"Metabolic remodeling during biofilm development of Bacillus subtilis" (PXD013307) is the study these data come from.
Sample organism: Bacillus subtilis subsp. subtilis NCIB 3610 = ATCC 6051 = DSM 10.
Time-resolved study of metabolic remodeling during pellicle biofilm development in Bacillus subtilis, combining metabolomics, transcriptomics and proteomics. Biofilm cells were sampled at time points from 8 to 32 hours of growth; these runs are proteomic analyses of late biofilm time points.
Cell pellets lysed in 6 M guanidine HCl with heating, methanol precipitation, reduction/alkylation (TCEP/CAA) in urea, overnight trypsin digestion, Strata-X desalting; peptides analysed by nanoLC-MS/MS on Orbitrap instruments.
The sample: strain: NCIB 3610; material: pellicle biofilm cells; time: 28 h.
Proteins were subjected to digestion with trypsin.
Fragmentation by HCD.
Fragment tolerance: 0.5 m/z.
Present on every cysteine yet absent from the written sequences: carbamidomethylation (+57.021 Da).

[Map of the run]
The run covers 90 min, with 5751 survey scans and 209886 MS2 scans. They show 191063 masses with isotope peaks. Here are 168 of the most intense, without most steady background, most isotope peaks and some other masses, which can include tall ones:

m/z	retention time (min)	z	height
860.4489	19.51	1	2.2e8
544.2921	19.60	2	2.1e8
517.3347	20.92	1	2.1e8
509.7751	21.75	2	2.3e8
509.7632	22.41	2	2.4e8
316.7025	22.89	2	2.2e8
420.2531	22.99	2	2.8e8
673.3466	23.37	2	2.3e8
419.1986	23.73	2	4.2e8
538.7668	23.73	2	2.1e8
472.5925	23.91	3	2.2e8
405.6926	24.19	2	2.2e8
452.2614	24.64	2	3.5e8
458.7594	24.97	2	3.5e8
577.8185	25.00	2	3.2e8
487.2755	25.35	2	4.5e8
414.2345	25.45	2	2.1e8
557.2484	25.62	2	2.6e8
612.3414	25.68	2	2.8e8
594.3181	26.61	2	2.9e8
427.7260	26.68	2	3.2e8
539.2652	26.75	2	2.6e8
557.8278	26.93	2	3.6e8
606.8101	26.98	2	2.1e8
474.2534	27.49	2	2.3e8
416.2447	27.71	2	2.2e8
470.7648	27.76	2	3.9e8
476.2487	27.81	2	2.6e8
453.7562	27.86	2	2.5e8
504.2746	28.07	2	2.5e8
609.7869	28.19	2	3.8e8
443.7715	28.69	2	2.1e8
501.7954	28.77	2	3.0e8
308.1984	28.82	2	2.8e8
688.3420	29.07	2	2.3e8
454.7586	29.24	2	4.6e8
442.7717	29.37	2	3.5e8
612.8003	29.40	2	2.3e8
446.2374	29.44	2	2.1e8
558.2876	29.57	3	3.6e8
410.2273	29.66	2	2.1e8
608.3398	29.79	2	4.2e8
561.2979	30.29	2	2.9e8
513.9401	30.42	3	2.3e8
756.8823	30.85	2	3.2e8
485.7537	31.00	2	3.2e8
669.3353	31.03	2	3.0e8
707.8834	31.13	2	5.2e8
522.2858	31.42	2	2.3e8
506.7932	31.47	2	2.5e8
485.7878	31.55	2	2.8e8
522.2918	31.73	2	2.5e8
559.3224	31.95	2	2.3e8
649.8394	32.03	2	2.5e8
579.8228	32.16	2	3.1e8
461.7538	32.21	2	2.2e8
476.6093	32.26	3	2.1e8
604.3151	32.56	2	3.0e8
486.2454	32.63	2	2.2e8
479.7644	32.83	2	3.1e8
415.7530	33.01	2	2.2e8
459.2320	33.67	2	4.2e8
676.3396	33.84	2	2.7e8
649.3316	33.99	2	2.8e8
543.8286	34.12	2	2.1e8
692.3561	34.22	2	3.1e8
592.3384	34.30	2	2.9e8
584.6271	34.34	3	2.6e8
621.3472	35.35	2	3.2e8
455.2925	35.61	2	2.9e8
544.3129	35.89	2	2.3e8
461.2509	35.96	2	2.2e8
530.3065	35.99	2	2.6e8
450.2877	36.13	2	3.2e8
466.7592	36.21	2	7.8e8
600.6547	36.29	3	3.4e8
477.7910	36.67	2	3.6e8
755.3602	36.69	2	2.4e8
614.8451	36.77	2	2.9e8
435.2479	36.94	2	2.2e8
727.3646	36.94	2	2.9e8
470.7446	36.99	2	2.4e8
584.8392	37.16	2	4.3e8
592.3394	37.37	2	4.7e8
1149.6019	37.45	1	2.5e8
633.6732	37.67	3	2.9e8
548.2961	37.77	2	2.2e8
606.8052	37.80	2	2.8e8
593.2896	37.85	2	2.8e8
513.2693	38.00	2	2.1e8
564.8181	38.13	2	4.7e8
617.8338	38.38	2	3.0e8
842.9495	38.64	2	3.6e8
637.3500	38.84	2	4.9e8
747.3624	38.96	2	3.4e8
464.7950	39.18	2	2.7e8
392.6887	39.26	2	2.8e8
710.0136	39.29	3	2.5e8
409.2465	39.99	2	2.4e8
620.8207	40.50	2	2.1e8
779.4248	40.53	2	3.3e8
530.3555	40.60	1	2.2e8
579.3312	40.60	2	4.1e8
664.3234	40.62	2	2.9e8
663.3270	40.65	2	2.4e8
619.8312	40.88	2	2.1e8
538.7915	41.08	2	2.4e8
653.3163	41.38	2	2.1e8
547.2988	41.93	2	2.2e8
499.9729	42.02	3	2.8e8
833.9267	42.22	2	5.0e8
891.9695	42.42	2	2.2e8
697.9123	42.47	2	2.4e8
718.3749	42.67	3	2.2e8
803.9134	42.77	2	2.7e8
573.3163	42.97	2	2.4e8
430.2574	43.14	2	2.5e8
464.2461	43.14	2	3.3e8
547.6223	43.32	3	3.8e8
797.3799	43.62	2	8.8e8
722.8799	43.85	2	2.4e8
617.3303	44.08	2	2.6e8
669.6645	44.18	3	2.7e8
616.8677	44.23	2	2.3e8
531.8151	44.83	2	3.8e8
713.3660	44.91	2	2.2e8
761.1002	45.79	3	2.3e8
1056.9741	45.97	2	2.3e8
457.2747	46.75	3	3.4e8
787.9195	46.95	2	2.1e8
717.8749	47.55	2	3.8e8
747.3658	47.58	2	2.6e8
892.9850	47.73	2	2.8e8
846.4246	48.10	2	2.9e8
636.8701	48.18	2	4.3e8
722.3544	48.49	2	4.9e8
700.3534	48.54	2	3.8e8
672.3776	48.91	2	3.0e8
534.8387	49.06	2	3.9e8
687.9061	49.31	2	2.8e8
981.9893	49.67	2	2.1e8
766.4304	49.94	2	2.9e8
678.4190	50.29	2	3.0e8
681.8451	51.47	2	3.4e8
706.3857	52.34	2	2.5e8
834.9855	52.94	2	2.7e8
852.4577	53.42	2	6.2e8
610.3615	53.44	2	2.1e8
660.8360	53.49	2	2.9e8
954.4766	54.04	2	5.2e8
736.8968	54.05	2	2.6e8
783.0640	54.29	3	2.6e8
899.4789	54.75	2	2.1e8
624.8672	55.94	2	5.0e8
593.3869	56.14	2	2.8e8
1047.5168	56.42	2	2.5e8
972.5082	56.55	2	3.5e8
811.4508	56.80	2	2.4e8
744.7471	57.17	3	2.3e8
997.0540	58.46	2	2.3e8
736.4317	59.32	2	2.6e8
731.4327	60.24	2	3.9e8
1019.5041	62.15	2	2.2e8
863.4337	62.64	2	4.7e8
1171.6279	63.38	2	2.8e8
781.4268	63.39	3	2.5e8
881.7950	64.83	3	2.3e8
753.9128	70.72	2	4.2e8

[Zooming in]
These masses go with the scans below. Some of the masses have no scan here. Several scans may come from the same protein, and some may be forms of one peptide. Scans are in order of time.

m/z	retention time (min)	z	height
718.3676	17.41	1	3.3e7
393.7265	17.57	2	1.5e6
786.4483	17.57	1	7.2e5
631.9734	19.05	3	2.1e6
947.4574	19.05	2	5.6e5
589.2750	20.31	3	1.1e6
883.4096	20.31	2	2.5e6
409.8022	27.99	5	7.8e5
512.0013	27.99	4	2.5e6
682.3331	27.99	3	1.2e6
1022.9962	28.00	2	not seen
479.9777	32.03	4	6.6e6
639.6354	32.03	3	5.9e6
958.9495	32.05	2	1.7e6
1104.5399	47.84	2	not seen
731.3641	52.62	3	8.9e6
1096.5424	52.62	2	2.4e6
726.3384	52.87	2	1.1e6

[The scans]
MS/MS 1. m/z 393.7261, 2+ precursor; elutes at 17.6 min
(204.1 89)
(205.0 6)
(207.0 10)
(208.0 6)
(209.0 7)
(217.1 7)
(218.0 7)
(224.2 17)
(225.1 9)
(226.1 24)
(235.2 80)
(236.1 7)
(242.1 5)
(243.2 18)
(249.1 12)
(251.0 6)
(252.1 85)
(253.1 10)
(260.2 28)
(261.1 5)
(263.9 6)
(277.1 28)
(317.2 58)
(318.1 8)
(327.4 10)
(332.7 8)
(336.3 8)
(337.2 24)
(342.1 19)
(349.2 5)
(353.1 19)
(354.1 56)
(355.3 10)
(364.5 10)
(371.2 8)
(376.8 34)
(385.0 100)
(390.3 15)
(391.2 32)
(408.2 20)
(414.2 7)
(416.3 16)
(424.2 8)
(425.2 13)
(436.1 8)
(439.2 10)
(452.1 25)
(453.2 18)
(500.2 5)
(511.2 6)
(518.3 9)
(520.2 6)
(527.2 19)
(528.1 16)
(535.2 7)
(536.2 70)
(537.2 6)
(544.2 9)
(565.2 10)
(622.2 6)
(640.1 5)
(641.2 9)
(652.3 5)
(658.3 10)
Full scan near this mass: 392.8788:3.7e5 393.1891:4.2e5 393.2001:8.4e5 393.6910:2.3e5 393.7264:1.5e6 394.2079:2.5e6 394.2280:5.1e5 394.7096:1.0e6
Candidate: QNQVIGK
Match probability: 99%
Source protein: Stage II sporulation protein Q (spoIIQ, P71044)
Matched peaks: 204.1 = y2 | 317.2 = y3 | 416.3 = y4 | 544.2 = y5 | 658.3 = y6 | 243.2 = b2 | 371.2 = b3 | 226.1 = b2-NH3 | 353.1 = b3-H2O | 354.1 = b3-NH3 | 452.1 = b4-H2O | 565.2 = b5-H2O | 622.2 = b6-H2O | 385.0 = parent-H2O++ | 355.3 = b3-NH3 iso1

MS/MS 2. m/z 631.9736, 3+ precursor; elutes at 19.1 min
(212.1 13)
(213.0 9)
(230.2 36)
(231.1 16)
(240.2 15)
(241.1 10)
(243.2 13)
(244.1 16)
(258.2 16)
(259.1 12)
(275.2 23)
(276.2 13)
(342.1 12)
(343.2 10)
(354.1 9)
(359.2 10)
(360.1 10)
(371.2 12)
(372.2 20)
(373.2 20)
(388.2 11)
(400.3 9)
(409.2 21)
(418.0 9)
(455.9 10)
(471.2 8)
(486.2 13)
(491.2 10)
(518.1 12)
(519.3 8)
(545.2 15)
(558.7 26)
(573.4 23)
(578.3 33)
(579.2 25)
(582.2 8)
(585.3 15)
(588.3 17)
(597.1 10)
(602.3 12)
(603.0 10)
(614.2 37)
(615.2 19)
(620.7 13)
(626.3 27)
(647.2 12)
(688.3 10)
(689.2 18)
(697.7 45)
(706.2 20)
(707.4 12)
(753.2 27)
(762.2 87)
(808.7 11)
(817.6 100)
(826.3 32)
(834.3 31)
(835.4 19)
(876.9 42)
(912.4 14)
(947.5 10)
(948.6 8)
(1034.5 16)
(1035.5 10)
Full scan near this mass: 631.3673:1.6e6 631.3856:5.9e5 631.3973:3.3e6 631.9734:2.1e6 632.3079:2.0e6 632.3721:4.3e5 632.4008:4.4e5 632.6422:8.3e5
Candidate: AATQETEESIQQSSEKK
Match probability: 99%
Source protein: Stage II sporulation protein Q (spoIIQ, P71044)
Matched peaks: 275.2 = y2 | 491.2 = y4 | 578.3 = y5 | 706.2 = y6 | 834.3 = y7 | 947.5 = y8 | 1034.5 = y9 | 518.1 = y9++ | 582.2 = y10++ | 697.7 = y12++ | 762.2 = y13++ | 826.3 = y14++ | 876.9 = y15++ | 912.4 = y16++ | 244.1 = b3 | 372.2 = b4 | 602.3 = b6 | 258.2 = y2-NH3 | 626.3 = parent-H2O+++ | 707.4 = y6 iso1 | 835.4 = y7 iso1 | 1035.5 = y9 iso1

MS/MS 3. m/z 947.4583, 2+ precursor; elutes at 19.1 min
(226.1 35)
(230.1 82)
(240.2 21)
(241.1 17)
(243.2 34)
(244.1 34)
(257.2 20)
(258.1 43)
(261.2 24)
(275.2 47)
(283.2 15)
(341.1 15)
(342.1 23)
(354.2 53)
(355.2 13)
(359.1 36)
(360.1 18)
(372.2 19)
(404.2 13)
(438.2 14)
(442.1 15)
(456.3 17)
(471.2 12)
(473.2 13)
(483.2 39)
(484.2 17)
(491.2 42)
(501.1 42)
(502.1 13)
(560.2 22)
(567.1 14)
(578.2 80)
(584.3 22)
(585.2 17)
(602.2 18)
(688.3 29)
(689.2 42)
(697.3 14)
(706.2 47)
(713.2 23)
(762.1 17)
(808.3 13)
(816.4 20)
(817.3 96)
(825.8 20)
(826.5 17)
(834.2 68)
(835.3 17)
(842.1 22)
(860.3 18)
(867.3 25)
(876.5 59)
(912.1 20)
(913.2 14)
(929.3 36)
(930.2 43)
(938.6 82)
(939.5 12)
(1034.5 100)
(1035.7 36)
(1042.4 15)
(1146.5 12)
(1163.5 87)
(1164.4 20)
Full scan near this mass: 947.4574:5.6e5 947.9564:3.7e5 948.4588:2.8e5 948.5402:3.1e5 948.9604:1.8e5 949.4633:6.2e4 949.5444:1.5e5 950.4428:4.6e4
Same neutral mass as scan 2, in a different charge state and at about the same time. Recurring here: that scan's y5, y6, y7, y9, y12++, y14++, y15++ and y16++.
Candidate: AATQETEESIQQSSEKK
Match probability: 99%
Source protein: Stage II sporulation protein Q (spoIIQ, P71044)
Matched peaks: 275.2 = y2 | 404.2 = y3 | 491.2 = y4 | 578.2 = y5 | 706.2 = y6 | 834.2 = y7 | 1034.5 = y9 | 1163.5 = y10 | 697.3 = y12++ | 825.8 = y14++ | 876.5 = y15++ | 912.1 = y16++ | 244.1 = b3 | 372.2 = b4 | 501.1 = b5 | 602.2 = b6 | 860.3 = b8 | 816.4 = y7-H2O | 1146.5 = y10-NH3 | 226.1 = b3-H2O | 354.2 = b4-H2O | 483.2 = b5-H2O | 713.2 = b7-H2O | 929.3 = b9-H2O | 1042.4 = b10-H2O | 473.2 = a5 or y4-H2O | 688.3 = y6-H2O or y12-H2O++ | 938.6 = parent-H2O++ | 355.2 = b4-H2O iso1 | 502.1 = b5 iso1 | 835.3 = y7 iso1 | 1164.4 = y10 iso1

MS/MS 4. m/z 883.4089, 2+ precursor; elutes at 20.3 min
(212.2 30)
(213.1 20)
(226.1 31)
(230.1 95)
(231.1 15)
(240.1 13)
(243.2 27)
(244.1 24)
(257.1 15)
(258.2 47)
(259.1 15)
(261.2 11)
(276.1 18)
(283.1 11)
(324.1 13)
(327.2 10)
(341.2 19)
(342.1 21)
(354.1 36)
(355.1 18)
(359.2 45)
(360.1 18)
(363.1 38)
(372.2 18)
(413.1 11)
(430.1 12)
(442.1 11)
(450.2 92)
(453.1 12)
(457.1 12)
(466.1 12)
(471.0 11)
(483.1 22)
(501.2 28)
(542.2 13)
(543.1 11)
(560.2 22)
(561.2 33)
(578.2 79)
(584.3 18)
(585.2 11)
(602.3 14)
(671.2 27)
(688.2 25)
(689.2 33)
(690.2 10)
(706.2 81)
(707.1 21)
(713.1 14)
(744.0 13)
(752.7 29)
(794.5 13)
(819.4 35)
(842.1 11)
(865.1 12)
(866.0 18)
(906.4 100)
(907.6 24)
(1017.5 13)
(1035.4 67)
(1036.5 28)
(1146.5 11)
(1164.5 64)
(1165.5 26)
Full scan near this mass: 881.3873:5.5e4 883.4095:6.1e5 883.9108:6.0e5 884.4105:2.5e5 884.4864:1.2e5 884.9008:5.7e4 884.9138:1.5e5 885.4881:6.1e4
Relative to scan 2, the neutral mass is about 128.10 Da lighter. Shared peaks include scan 2's b3, b4 and b6. Shifted by that mass: that scan's y4 to 363.1 (y3 here), y5 to 450.2 (y4 here), y6 to 578.2 (y5 here), y7 to 706.2 (y6 here), y8 to 819.4 (y7 here).
Candidate: AATQETEESIQQSSEK
Match probability: 99%
Source protein: Stage II sporulation protein Q (spoIIQ, P71044)
Matched peaks: 276.1 = y2 | 363.1 = y3 | 450.2 = y4 | 578.2 = y5 | 706.2 = y6 | 819.4 = y7 | 906.4 = y8 | 1035.4 = y9 | 1164.5 = y10 | 244.1 = b3 | 372.2 = b4 | 501.2 = b5 | 602.3 = b6 | 560.2 = y5-H2O | 561.2 = y5-NH3 | 1017.5 = y9-H2O | 1146.5 = y10-H2O | 226.1 = b3-H2O | 354.1 = b4-H2O | 483.1 = b5-H2O | 584.3 = b6-H2O | 707.1 = y6 iso1 | 907.6 = y8 iso1 | 1036.5 = y9 iso1 | 1165.5 = y10 iso1

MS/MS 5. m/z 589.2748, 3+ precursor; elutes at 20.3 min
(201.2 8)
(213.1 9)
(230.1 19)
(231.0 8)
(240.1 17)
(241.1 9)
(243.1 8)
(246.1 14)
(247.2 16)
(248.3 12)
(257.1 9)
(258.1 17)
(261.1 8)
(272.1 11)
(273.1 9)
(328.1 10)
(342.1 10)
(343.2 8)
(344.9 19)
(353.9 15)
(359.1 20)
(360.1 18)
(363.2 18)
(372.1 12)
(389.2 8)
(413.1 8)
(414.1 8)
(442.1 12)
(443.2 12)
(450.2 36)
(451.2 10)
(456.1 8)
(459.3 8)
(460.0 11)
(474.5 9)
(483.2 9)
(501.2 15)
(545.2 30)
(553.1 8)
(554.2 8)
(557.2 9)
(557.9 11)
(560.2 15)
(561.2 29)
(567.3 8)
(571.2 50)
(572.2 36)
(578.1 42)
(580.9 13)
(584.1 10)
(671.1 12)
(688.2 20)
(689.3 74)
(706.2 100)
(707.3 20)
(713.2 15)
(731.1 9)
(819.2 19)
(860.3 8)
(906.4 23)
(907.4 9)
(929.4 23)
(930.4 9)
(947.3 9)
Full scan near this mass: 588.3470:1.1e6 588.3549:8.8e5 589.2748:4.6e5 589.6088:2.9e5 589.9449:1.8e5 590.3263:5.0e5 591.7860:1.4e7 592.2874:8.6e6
The same neutral mass as scan 4, in a different charge state and at about the same time. Shared peaks include that scan's b4, b5, y3, y4, y5, y6, y7 and y8.
Candidate: AATQETEESIQQSSEK
Match probability: 99%
Source protein: Stage II sporulation protein Q (spoIIQ, P71044)
Matched peaks: 363.2 = y3 | 450.2 = y4 | 578.1 = y5 | 706.2 = y6 | 819.2 = y7 | 906.4 = y8 | 372.1 = b4 | 501.2 = b5 | 860.3 = b8 | 947.3 = b9 | 258.1 = y2-H2O | 560.2 = y5-H2O | 561.2 = y5-NH3 | 688.2 = y6-H2O | 713.2 = b7-H2O | 451.2 = y4 iso1 | 707.3 = y6 iso1 | 907.4 = y8 iso1

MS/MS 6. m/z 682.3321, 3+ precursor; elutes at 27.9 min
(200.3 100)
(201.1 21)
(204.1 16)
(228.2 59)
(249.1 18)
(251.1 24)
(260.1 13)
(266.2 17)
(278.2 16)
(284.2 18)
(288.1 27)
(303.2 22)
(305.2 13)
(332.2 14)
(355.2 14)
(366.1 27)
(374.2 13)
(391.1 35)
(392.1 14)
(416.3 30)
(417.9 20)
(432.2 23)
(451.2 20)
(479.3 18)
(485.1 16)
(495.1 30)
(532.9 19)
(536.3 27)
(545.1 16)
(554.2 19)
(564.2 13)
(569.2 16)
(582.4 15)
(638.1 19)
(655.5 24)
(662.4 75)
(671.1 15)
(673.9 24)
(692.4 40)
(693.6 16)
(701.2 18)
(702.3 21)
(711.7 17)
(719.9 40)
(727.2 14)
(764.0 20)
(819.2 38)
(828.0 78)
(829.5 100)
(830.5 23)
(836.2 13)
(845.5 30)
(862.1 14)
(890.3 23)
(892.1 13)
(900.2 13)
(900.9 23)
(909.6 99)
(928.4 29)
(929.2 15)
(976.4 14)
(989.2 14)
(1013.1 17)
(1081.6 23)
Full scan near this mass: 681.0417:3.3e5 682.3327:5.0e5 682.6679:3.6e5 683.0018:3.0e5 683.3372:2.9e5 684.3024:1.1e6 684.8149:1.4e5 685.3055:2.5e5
Candidate: NLYSEDSGNHVHFEIRK
Match probability: 99%
Source protein: Stage II sporulation protein Q (spoIIQ, P71044)
Matched peaks: 303.2 = y2 | 416.3 = y3 | 692.4 = y5 | 829.5 = y6 | 662.4 = y11++ | 719.9 = y12++ | 828.0 = y14++ | 909.6 = y15++ | 228.2 = b2 | 391.1 = b3 | 374.2 = b3-NH3 | 693.6 = y5 iso1 | 830.5 = y6 iso1

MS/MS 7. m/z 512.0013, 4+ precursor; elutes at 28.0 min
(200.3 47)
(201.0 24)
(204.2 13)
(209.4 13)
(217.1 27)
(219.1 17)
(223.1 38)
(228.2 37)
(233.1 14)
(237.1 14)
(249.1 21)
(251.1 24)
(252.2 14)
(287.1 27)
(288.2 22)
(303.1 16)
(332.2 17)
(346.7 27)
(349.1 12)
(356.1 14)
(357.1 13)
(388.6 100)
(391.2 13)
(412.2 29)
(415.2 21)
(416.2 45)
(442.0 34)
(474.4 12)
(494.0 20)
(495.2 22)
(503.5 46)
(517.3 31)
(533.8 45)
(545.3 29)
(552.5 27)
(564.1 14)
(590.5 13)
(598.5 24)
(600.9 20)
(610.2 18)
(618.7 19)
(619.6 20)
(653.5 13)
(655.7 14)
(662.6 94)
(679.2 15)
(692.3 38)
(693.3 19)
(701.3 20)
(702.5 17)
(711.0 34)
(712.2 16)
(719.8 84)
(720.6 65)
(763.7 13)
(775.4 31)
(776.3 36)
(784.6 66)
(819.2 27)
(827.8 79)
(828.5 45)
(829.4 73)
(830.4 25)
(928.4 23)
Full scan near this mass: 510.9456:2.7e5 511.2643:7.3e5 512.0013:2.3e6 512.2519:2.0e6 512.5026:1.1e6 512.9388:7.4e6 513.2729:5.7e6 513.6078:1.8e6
Same neutral mass as scan 6, at another charge and at about the same time. Recurring here: that scan's b3, y2, y3, y5, y6, y11++, y12++ and y14++.
Candidate: NLYSEDSGNHVHFEIRK
Match probability: 99%
Source protein: Stage II sporulation protein Q (spoIIQ, P71044)
Matched peaks: 303.1 = y2 | 416.2 = y3 | 545.3 = y4 | 692.3 = y5 | 346.7 = y5++ | 829.4 = y6 | 415.2 = y6++ | 928.4 = y7 | 533.8 = y8++ | 590.5 = y9++ | 618.7 = y10++ | 662.6 = y11++ | 442.0 = y11+++ | 719.8 = y12++ | 784.6 = y13++ | 827.8 = y14++ | 552.5 = y14+++ | 228.2 = b2 | 391.2 = b3 | 693.3 = y5 iso1 | 830.4 = y6 iso1

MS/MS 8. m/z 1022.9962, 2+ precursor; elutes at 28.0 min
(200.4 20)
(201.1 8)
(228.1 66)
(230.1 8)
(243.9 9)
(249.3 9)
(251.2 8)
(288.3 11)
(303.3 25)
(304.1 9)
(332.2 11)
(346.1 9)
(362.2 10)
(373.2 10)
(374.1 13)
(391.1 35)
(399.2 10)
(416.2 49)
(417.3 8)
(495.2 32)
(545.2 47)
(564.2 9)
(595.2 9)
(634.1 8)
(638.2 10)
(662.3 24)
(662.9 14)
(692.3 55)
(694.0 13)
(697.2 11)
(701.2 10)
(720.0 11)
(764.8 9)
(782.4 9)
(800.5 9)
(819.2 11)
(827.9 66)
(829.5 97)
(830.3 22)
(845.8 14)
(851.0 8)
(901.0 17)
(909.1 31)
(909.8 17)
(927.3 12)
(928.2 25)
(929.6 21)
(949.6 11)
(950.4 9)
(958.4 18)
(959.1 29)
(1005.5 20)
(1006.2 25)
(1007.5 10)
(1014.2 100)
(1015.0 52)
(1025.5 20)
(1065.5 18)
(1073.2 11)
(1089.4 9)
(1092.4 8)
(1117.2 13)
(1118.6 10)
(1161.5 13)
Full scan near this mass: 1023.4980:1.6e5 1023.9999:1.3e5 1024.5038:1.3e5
Same neutral mass as scan 7, in a different charge state and at about the same time. Shared peaks include scan 7's y2, y3, y4, y5, y6, y11++, y12++ and y14++.
Candidate: NLYSEDSGNHVHFEIRK
Match probability: 99%
Source protein: Stage II sporulation protein Q (spoIIQ, P71044)
Matched peaks: 303.3 = y2 | 416.2 = y3 | 545.2 = y4 | 692.3 = y5 | 829.5 = y6 | 1065.5 = y8 | 662.3 = y11++ | 720.0 = y12++ | 827.9 = y14++ | 228.1 = b2 | 391.1 = b3 | 1117.2 = b10 | 399.2 = y3-NH3 | 1161.5 = y9-H2O | 374.1 = b3-NH3 | 1089.4 = a10 | 1014.2 = parent-H2O++ | 417.3 = y3 iso1 | 830.3 = y6 iso1

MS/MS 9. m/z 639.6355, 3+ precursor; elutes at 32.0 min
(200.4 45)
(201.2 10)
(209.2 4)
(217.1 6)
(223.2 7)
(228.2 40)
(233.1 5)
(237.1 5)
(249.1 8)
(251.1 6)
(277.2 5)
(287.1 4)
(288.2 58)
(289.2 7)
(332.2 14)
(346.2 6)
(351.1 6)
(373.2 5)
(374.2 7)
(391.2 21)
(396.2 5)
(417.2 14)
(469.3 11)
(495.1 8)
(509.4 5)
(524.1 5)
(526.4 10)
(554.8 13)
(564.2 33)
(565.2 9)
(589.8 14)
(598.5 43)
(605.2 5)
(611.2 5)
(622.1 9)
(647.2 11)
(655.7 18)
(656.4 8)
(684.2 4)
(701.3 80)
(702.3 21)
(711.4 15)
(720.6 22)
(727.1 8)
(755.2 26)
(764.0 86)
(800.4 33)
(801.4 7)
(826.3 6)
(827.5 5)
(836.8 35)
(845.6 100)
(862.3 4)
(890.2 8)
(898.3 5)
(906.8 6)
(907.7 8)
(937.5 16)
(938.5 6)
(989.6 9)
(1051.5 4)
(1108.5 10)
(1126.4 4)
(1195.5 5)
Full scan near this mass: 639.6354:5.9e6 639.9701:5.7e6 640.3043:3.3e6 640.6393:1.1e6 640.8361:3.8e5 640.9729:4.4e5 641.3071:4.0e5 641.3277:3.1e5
Against scan 6, the neutral mass is about 128.09 Da lighter. Recurring here: scan 6's b2 and b3. Shifted by that mass, divided by the ion's charge: scan 6's y3 to 288.2 (y2 here), y5 to 564.2 (y4 here), y6 to 701.3 (y5 here), y11++ to 598.5 (y10++ here), y12++ to 655.7 (y11++ here).
Candidate: NLYSEDSGNHVHFEIR
Match probability: 99%
Source protein: Stage II sporulation protein Q (spoIIQ, P71044)
Matched peaks: 288.2 = y2 | 417.2 = y3 | 209.2 = y3++ | 564.2 = y4 | 701.3 = y5 | 800.4 = y6 | 937.5 = y7 | 469.3 = y7++ | 1051.5 = y8 | 526.4 = y8++ | 1108.5 = y9 | 554.8 = y9++ | 1195.5 = y10 | 598.5 = y10++ | 655.7 = y11++ | 720.6 = y12++ | 764.0 = y13++ | 845.6 = y14++ | 228.2 = b2 | 391.2 = b3 | 684.2 = y5-NH3 | 711.4 = y12-H2O++ | 373.2 = b3-H2O | 374.2 = b3-NH3 | 200.4 = a2 | 647.2 = y11-H2O++ or y11-NH3++ | 565.2 = y4 iso1 | 702.3 = y5 iso1 | 801.4 = y6 iso1 | 938.5 = y7 iso1

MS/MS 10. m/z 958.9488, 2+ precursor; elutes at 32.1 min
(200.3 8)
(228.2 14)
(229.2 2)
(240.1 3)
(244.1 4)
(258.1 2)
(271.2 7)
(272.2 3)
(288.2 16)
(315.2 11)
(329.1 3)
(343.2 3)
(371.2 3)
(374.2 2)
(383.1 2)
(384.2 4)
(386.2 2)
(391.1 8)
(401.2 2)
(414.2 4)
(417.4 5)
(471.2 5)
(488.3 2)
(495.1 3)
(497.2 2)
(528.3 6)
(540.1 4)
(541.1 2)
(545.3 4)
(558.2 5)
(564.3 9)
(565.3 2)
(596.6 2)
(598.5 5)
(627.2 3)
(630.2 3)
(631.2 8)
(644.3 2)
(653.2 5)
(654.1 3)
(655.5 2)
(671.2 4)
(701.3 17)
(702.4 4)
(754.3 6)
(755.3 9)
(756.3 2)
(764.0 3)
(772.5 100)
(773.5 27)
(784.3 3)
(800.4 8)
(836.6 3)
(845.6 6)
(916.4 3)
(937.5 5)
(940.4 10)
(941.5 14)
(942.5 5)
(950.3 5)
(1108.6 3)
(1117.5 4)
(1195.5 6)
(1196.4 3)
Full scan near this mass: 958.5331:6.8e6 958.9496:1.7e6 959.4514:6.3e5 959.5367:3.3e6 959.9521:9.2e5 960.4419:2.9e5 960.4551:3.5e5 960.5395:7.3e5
Same neutral mass as scan 9, at another charge and at about the same time. The peaks in common include scan 9's b3, y2, y4, y5, y6, y7, y9 and y10.
Candidate: NLYSEDSGNHVHFEIR
Match probability: 99%
Source protein: Stage II sporulation protein Q (spoIIQ, P71044)
Matched peaks: 288.2 = y2 | 564.3 = y4 | 701.3 = y5 | 800.4 = y6 | 937.5 = y7 | 1108.6 = y9 | 1195.5 = y10 | 228.2 = b2 | 391.1 = b3 | 1117.5 = b10 | 271.2 = y2-NH3 | 374.2 = b3-NH3 | 755.3 = y13-H2O++ or y13-NH3++ | 565.3 = y4 iso1 | 702.4 = y5 iso1 | 1196.4 = y10 iso1

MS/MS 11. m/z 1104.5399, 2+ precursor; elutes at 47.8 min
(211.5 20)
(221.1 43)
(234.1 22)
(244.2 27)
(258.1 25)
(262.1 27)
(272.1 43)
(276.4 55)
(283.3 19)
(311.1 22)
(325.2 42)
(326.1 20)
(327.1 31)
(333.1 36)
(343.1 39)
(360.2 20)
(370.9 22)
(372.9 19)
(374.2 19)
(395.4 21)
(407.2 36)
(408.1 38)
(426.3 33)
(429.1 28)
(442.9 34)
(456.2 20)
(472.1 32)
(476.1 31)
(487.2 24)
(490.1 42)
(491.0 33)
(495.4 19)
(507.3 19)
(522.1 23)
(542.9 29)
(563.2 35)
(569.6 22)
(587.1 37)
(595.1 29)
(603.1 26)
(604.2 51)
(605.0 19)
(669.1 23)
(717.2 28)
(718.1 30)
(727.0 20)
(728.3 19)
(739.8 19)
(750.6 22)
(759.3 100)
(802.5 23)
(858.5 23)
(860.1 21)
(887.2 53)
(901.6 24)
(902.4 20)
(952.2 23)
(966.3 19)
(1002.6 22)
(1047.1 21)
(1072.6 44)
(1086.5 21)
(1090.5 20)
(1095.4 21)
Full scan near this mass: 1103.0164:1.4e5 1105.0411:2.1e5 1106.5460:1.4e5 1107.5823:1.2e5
Candidate: DGVAM(+15.99)NPLNFMDKPVSSIEK
Match probability: 99%
Source protein: Stage II sporulation protein Q (spoIIQ, P71044)
Matched peaks: 476.1 = y4 | 563.2 = y5 | 759.3 = y7 | 1002.6 = y9 | 860.1 = y15++ | 1047.1 = y19++ | 272.1 = b3 | 343.1 = b4 | 490.1 = b5 | 604.2 = b6 | 325.2 = b4-H2O | 472.1 = b5-H2O | 587.1 = b6-NH3 | 1095.4 = parent-H2O++

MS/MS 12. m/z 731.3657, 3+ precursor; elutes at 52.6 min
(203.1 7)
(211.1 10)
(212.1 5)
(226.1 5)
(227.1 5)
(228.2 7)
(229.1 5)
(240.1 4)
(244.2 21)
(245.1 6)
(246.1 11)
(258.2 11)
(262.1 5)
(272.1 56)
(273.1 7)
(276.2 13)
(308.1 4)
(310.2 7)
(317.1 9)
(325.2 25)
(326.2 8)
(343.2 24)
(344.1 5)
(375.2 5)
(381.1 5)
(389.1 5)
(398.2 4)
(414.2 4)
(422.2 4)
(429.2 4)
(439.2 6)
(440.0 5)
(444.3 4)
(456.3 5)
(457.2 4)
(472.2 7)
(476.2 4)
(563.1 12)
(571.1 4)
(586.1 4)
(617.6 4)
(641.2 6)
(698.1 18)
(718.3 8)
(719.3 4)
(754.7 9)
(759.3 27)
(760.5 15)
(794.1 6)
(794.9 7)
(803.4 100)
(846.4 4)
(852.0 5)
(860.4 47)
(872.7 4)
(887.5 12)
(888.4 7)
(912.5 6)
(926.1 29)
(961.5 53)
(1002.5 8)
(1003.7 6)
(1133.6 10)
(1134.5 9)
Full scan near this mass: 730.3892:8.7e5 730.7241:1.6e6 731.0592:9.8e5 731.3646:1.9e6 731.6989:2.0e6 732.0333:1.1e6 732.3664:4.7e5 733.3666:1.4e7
Relative to scan 11, the neutral mass is about 15.99 Da lighter. The peaks in common include scan 11's b3, b4, y4, y5, y7, y9 and y15++.
Candidate: DGVAMNPLNFMDKPVSSIEK
Match probability: 99%
Source protein: Stage II sporulation protein Q (spoIIQ, P71044)
Matched peaks: 276.2 = y2 | 476.2 = y4 | 563.1 = y5 | 759.3 = y7 | 887.5 = y8 | 444.3 = y8++ | 1002.5 = y9 | 1133.6 = y10 | 698.1 = y12++ | 754.7 = y13++ | 803.4 = y14++ | 860.4 = y15++ | 961.5 = y17++ | 272.1 = b3 | 343.2 = b4 | 912.5 = b9 | 258.2 = y2-H2O | 325.2 = b4-H2O | 244.2 = a3 | 760.5 = y7 iso1 | 888.4 = y8 iso1 | 1003.7 = y9 iso1 | 1134.5 = y10 iso1

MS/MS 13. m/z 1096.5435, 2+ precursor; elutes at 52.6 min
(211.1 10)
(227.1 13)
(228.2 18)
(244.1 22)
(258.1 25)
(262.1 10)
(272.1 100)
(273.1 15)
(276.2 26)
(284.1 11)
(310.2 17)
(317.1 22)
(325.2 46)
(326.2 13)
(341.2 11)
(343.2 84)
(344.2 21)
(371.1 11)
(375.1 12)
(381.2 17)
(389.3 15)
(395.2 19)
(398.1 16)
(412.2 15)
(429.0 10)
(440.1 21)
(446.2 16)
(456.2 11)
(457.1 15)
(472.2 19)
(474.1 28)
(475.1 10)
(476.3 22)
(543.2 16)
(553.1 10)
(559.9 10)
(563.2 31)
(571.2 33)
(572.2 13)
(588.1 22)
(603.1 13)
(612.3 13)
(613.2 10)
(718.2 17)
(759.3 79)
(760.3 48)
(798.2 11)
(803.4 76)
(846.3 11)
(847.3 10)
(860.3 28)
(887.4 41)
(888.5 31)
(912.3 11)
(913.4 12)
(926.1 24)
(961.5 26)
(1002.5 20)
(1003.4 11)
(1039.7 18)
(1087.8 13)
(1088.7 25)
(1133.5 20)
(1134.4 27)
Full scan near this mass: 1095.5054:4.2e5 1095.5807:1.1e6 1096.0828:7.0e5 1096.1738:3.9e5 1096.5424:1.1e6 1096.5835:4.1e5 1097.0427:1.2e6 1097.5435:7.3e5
The same neutral mass as scan 12, at another charge and at about the same time. The peaks in common include scan 12's b9, y2, y4, y5, y7, y8, y9 and y10.
Candidate: DGVAMNPLNFMDKPVSSIEK
Match probability: 99%
Source protein: Stage II sporulation protein Q (spoIIQ, P71044)
Matched peaks: 276.2 = y2 | 389.3 = y3 | 476.3 = y4 | 563.2 = y5 | 759.3 = y7 | 887.4 = y8 | 1002.5 = y9 | 1133.5 = y10 | 272.1 = b3 | 343.2 = b4 | 474.1 = b5 | 588.1 = b6 | 798.2 = b8 | 912.3 = b9 | 258.1 = y2-H2O | 325.2 = b4-H2O | 456.2 = b5-H2O | 571.2 = b6-NH3 | 244.1 = a3 | 446.2 = a5 | 475.1 = b5 iso1 | 572.2 = b6-NH3 iso1 | 760.3 = y7 iso1 | 1003.4 = y9 iso1

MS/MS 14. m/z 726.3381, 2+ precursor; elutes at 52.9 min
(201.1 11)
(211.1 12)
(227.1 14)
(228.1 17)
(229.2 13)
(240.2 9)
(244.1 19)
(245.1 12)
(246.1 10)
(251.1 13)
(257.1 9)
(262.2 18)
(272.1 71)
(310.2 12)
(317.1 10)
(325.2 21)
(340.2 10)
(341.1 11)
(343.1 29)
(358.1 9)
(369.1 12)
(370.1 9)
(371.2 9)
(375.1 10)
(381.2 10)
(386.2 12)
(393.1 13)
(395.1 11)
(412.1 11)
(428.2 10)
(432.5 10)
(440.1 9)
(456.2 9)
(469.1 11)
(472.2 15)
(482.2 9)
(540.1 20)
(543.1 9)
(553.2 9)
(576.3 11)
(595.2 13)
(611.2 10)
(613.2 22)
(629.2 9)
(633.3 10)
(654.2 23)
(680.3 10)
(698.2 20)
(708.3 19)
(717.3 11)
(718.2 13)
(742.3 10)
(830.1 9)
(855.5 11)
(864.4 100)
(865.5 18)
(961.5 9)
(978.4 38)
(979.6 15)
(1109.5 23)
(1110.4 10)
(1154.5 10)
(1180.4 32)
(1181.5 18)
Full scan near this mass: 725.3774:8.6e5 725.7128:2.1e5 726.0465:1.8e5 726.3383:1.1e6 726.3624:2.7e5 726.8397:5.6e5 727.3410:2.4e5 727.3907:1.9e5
Compared with scan 13, this peptide measures about 740.41 Da lighter. Shared peaks include that scan's b3 and b4. Moved by the same mass: scan 13's y9 to 262.2 (y2 here), y10 to 393.1 (y3 here).
Candidate: DGVAMNPLNFMDK
Match probability: 99%
Source protein: Stage II sporulation protein Q (spoIIQ, P71044)
Matched peaks: 262.2 = y2 | 393.1 = y3 | 540.1 = y4 | 654.2 = y5 | 864.4 = y7 | 978.4 = y8 | 1109.5 = y9 | 1180.4 = y10 | 272.1 = b3 | 343.1 = b4 | 325.2 = b4-H2O | 456.2 = b5-H2O | 244.1 = a3 or y2-H2O | 375.1 = y3-H2O or y6-H2O++ | 717.3 = parent-H2O++ | 865.5 = y7 iso1 | 979.6 = y8 iso1 | 1110.4 = y9 iso1 | 1181.5 = y10 iso1

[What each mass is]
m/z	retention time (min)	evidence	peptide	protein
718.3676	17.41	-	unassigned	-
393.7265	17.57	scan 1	QNQVIGK	spoIIQ
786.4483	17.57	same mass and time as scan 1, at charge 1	QNQVIGK	spoIIQ
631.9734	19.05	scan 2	AATQETEESIQQSSEKK	spoIIQ
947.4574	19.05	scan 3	AATQETEESIQQSSEKK	spoIIQ
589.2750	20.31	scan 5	AATQETEESIQQSSEK	spoIIQ
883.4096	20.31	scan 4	AATQETEESIQQSSEK	spoIIQ
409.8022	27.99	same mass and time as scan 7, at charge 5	NLYSEDSGNHVHFEIRK	spoIIQ
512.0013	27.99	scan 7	NLYSEDSGNHVHFEIRK	spoIIQ
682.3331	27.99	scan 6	NLYSEDSGNHVHFEIRK	spoIIQ
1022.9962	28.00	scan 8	NLYSEDSGNHVHFEIRK	spoIIQ
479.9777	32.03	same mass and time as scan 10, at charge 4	NLYSEDSGNHVHFEIR	spoIIQ
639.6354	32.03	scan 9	NLYSEDSGNHVHFEIR	spoIIQ
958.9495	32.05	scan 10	NLYSEDSGNHVHFEIR	spoIIQ
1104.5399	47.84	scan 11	DGVAM(+15.99)NPLNFMDKPVSSIEK	spoIIQ
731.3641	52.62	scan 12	DGVAMNPLNFMDKPVSSIEK	spoIIQ
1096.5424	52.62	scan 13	DGVAMNPLNFMDKPVSSIEK	spoIIQ
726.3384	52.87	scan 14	DGVAMNPLNFMDK	spoIIQ

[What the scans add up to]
- Scans 1, 2, 3, 4, 5, 6, 7, 8, 9, 10, 11, 12, 13 and 14: 7 peptides of Stage II sporulation protein Q (spoIIQ, P71044). These scans cover residues 183-189 and 193-246 of its 283 residues.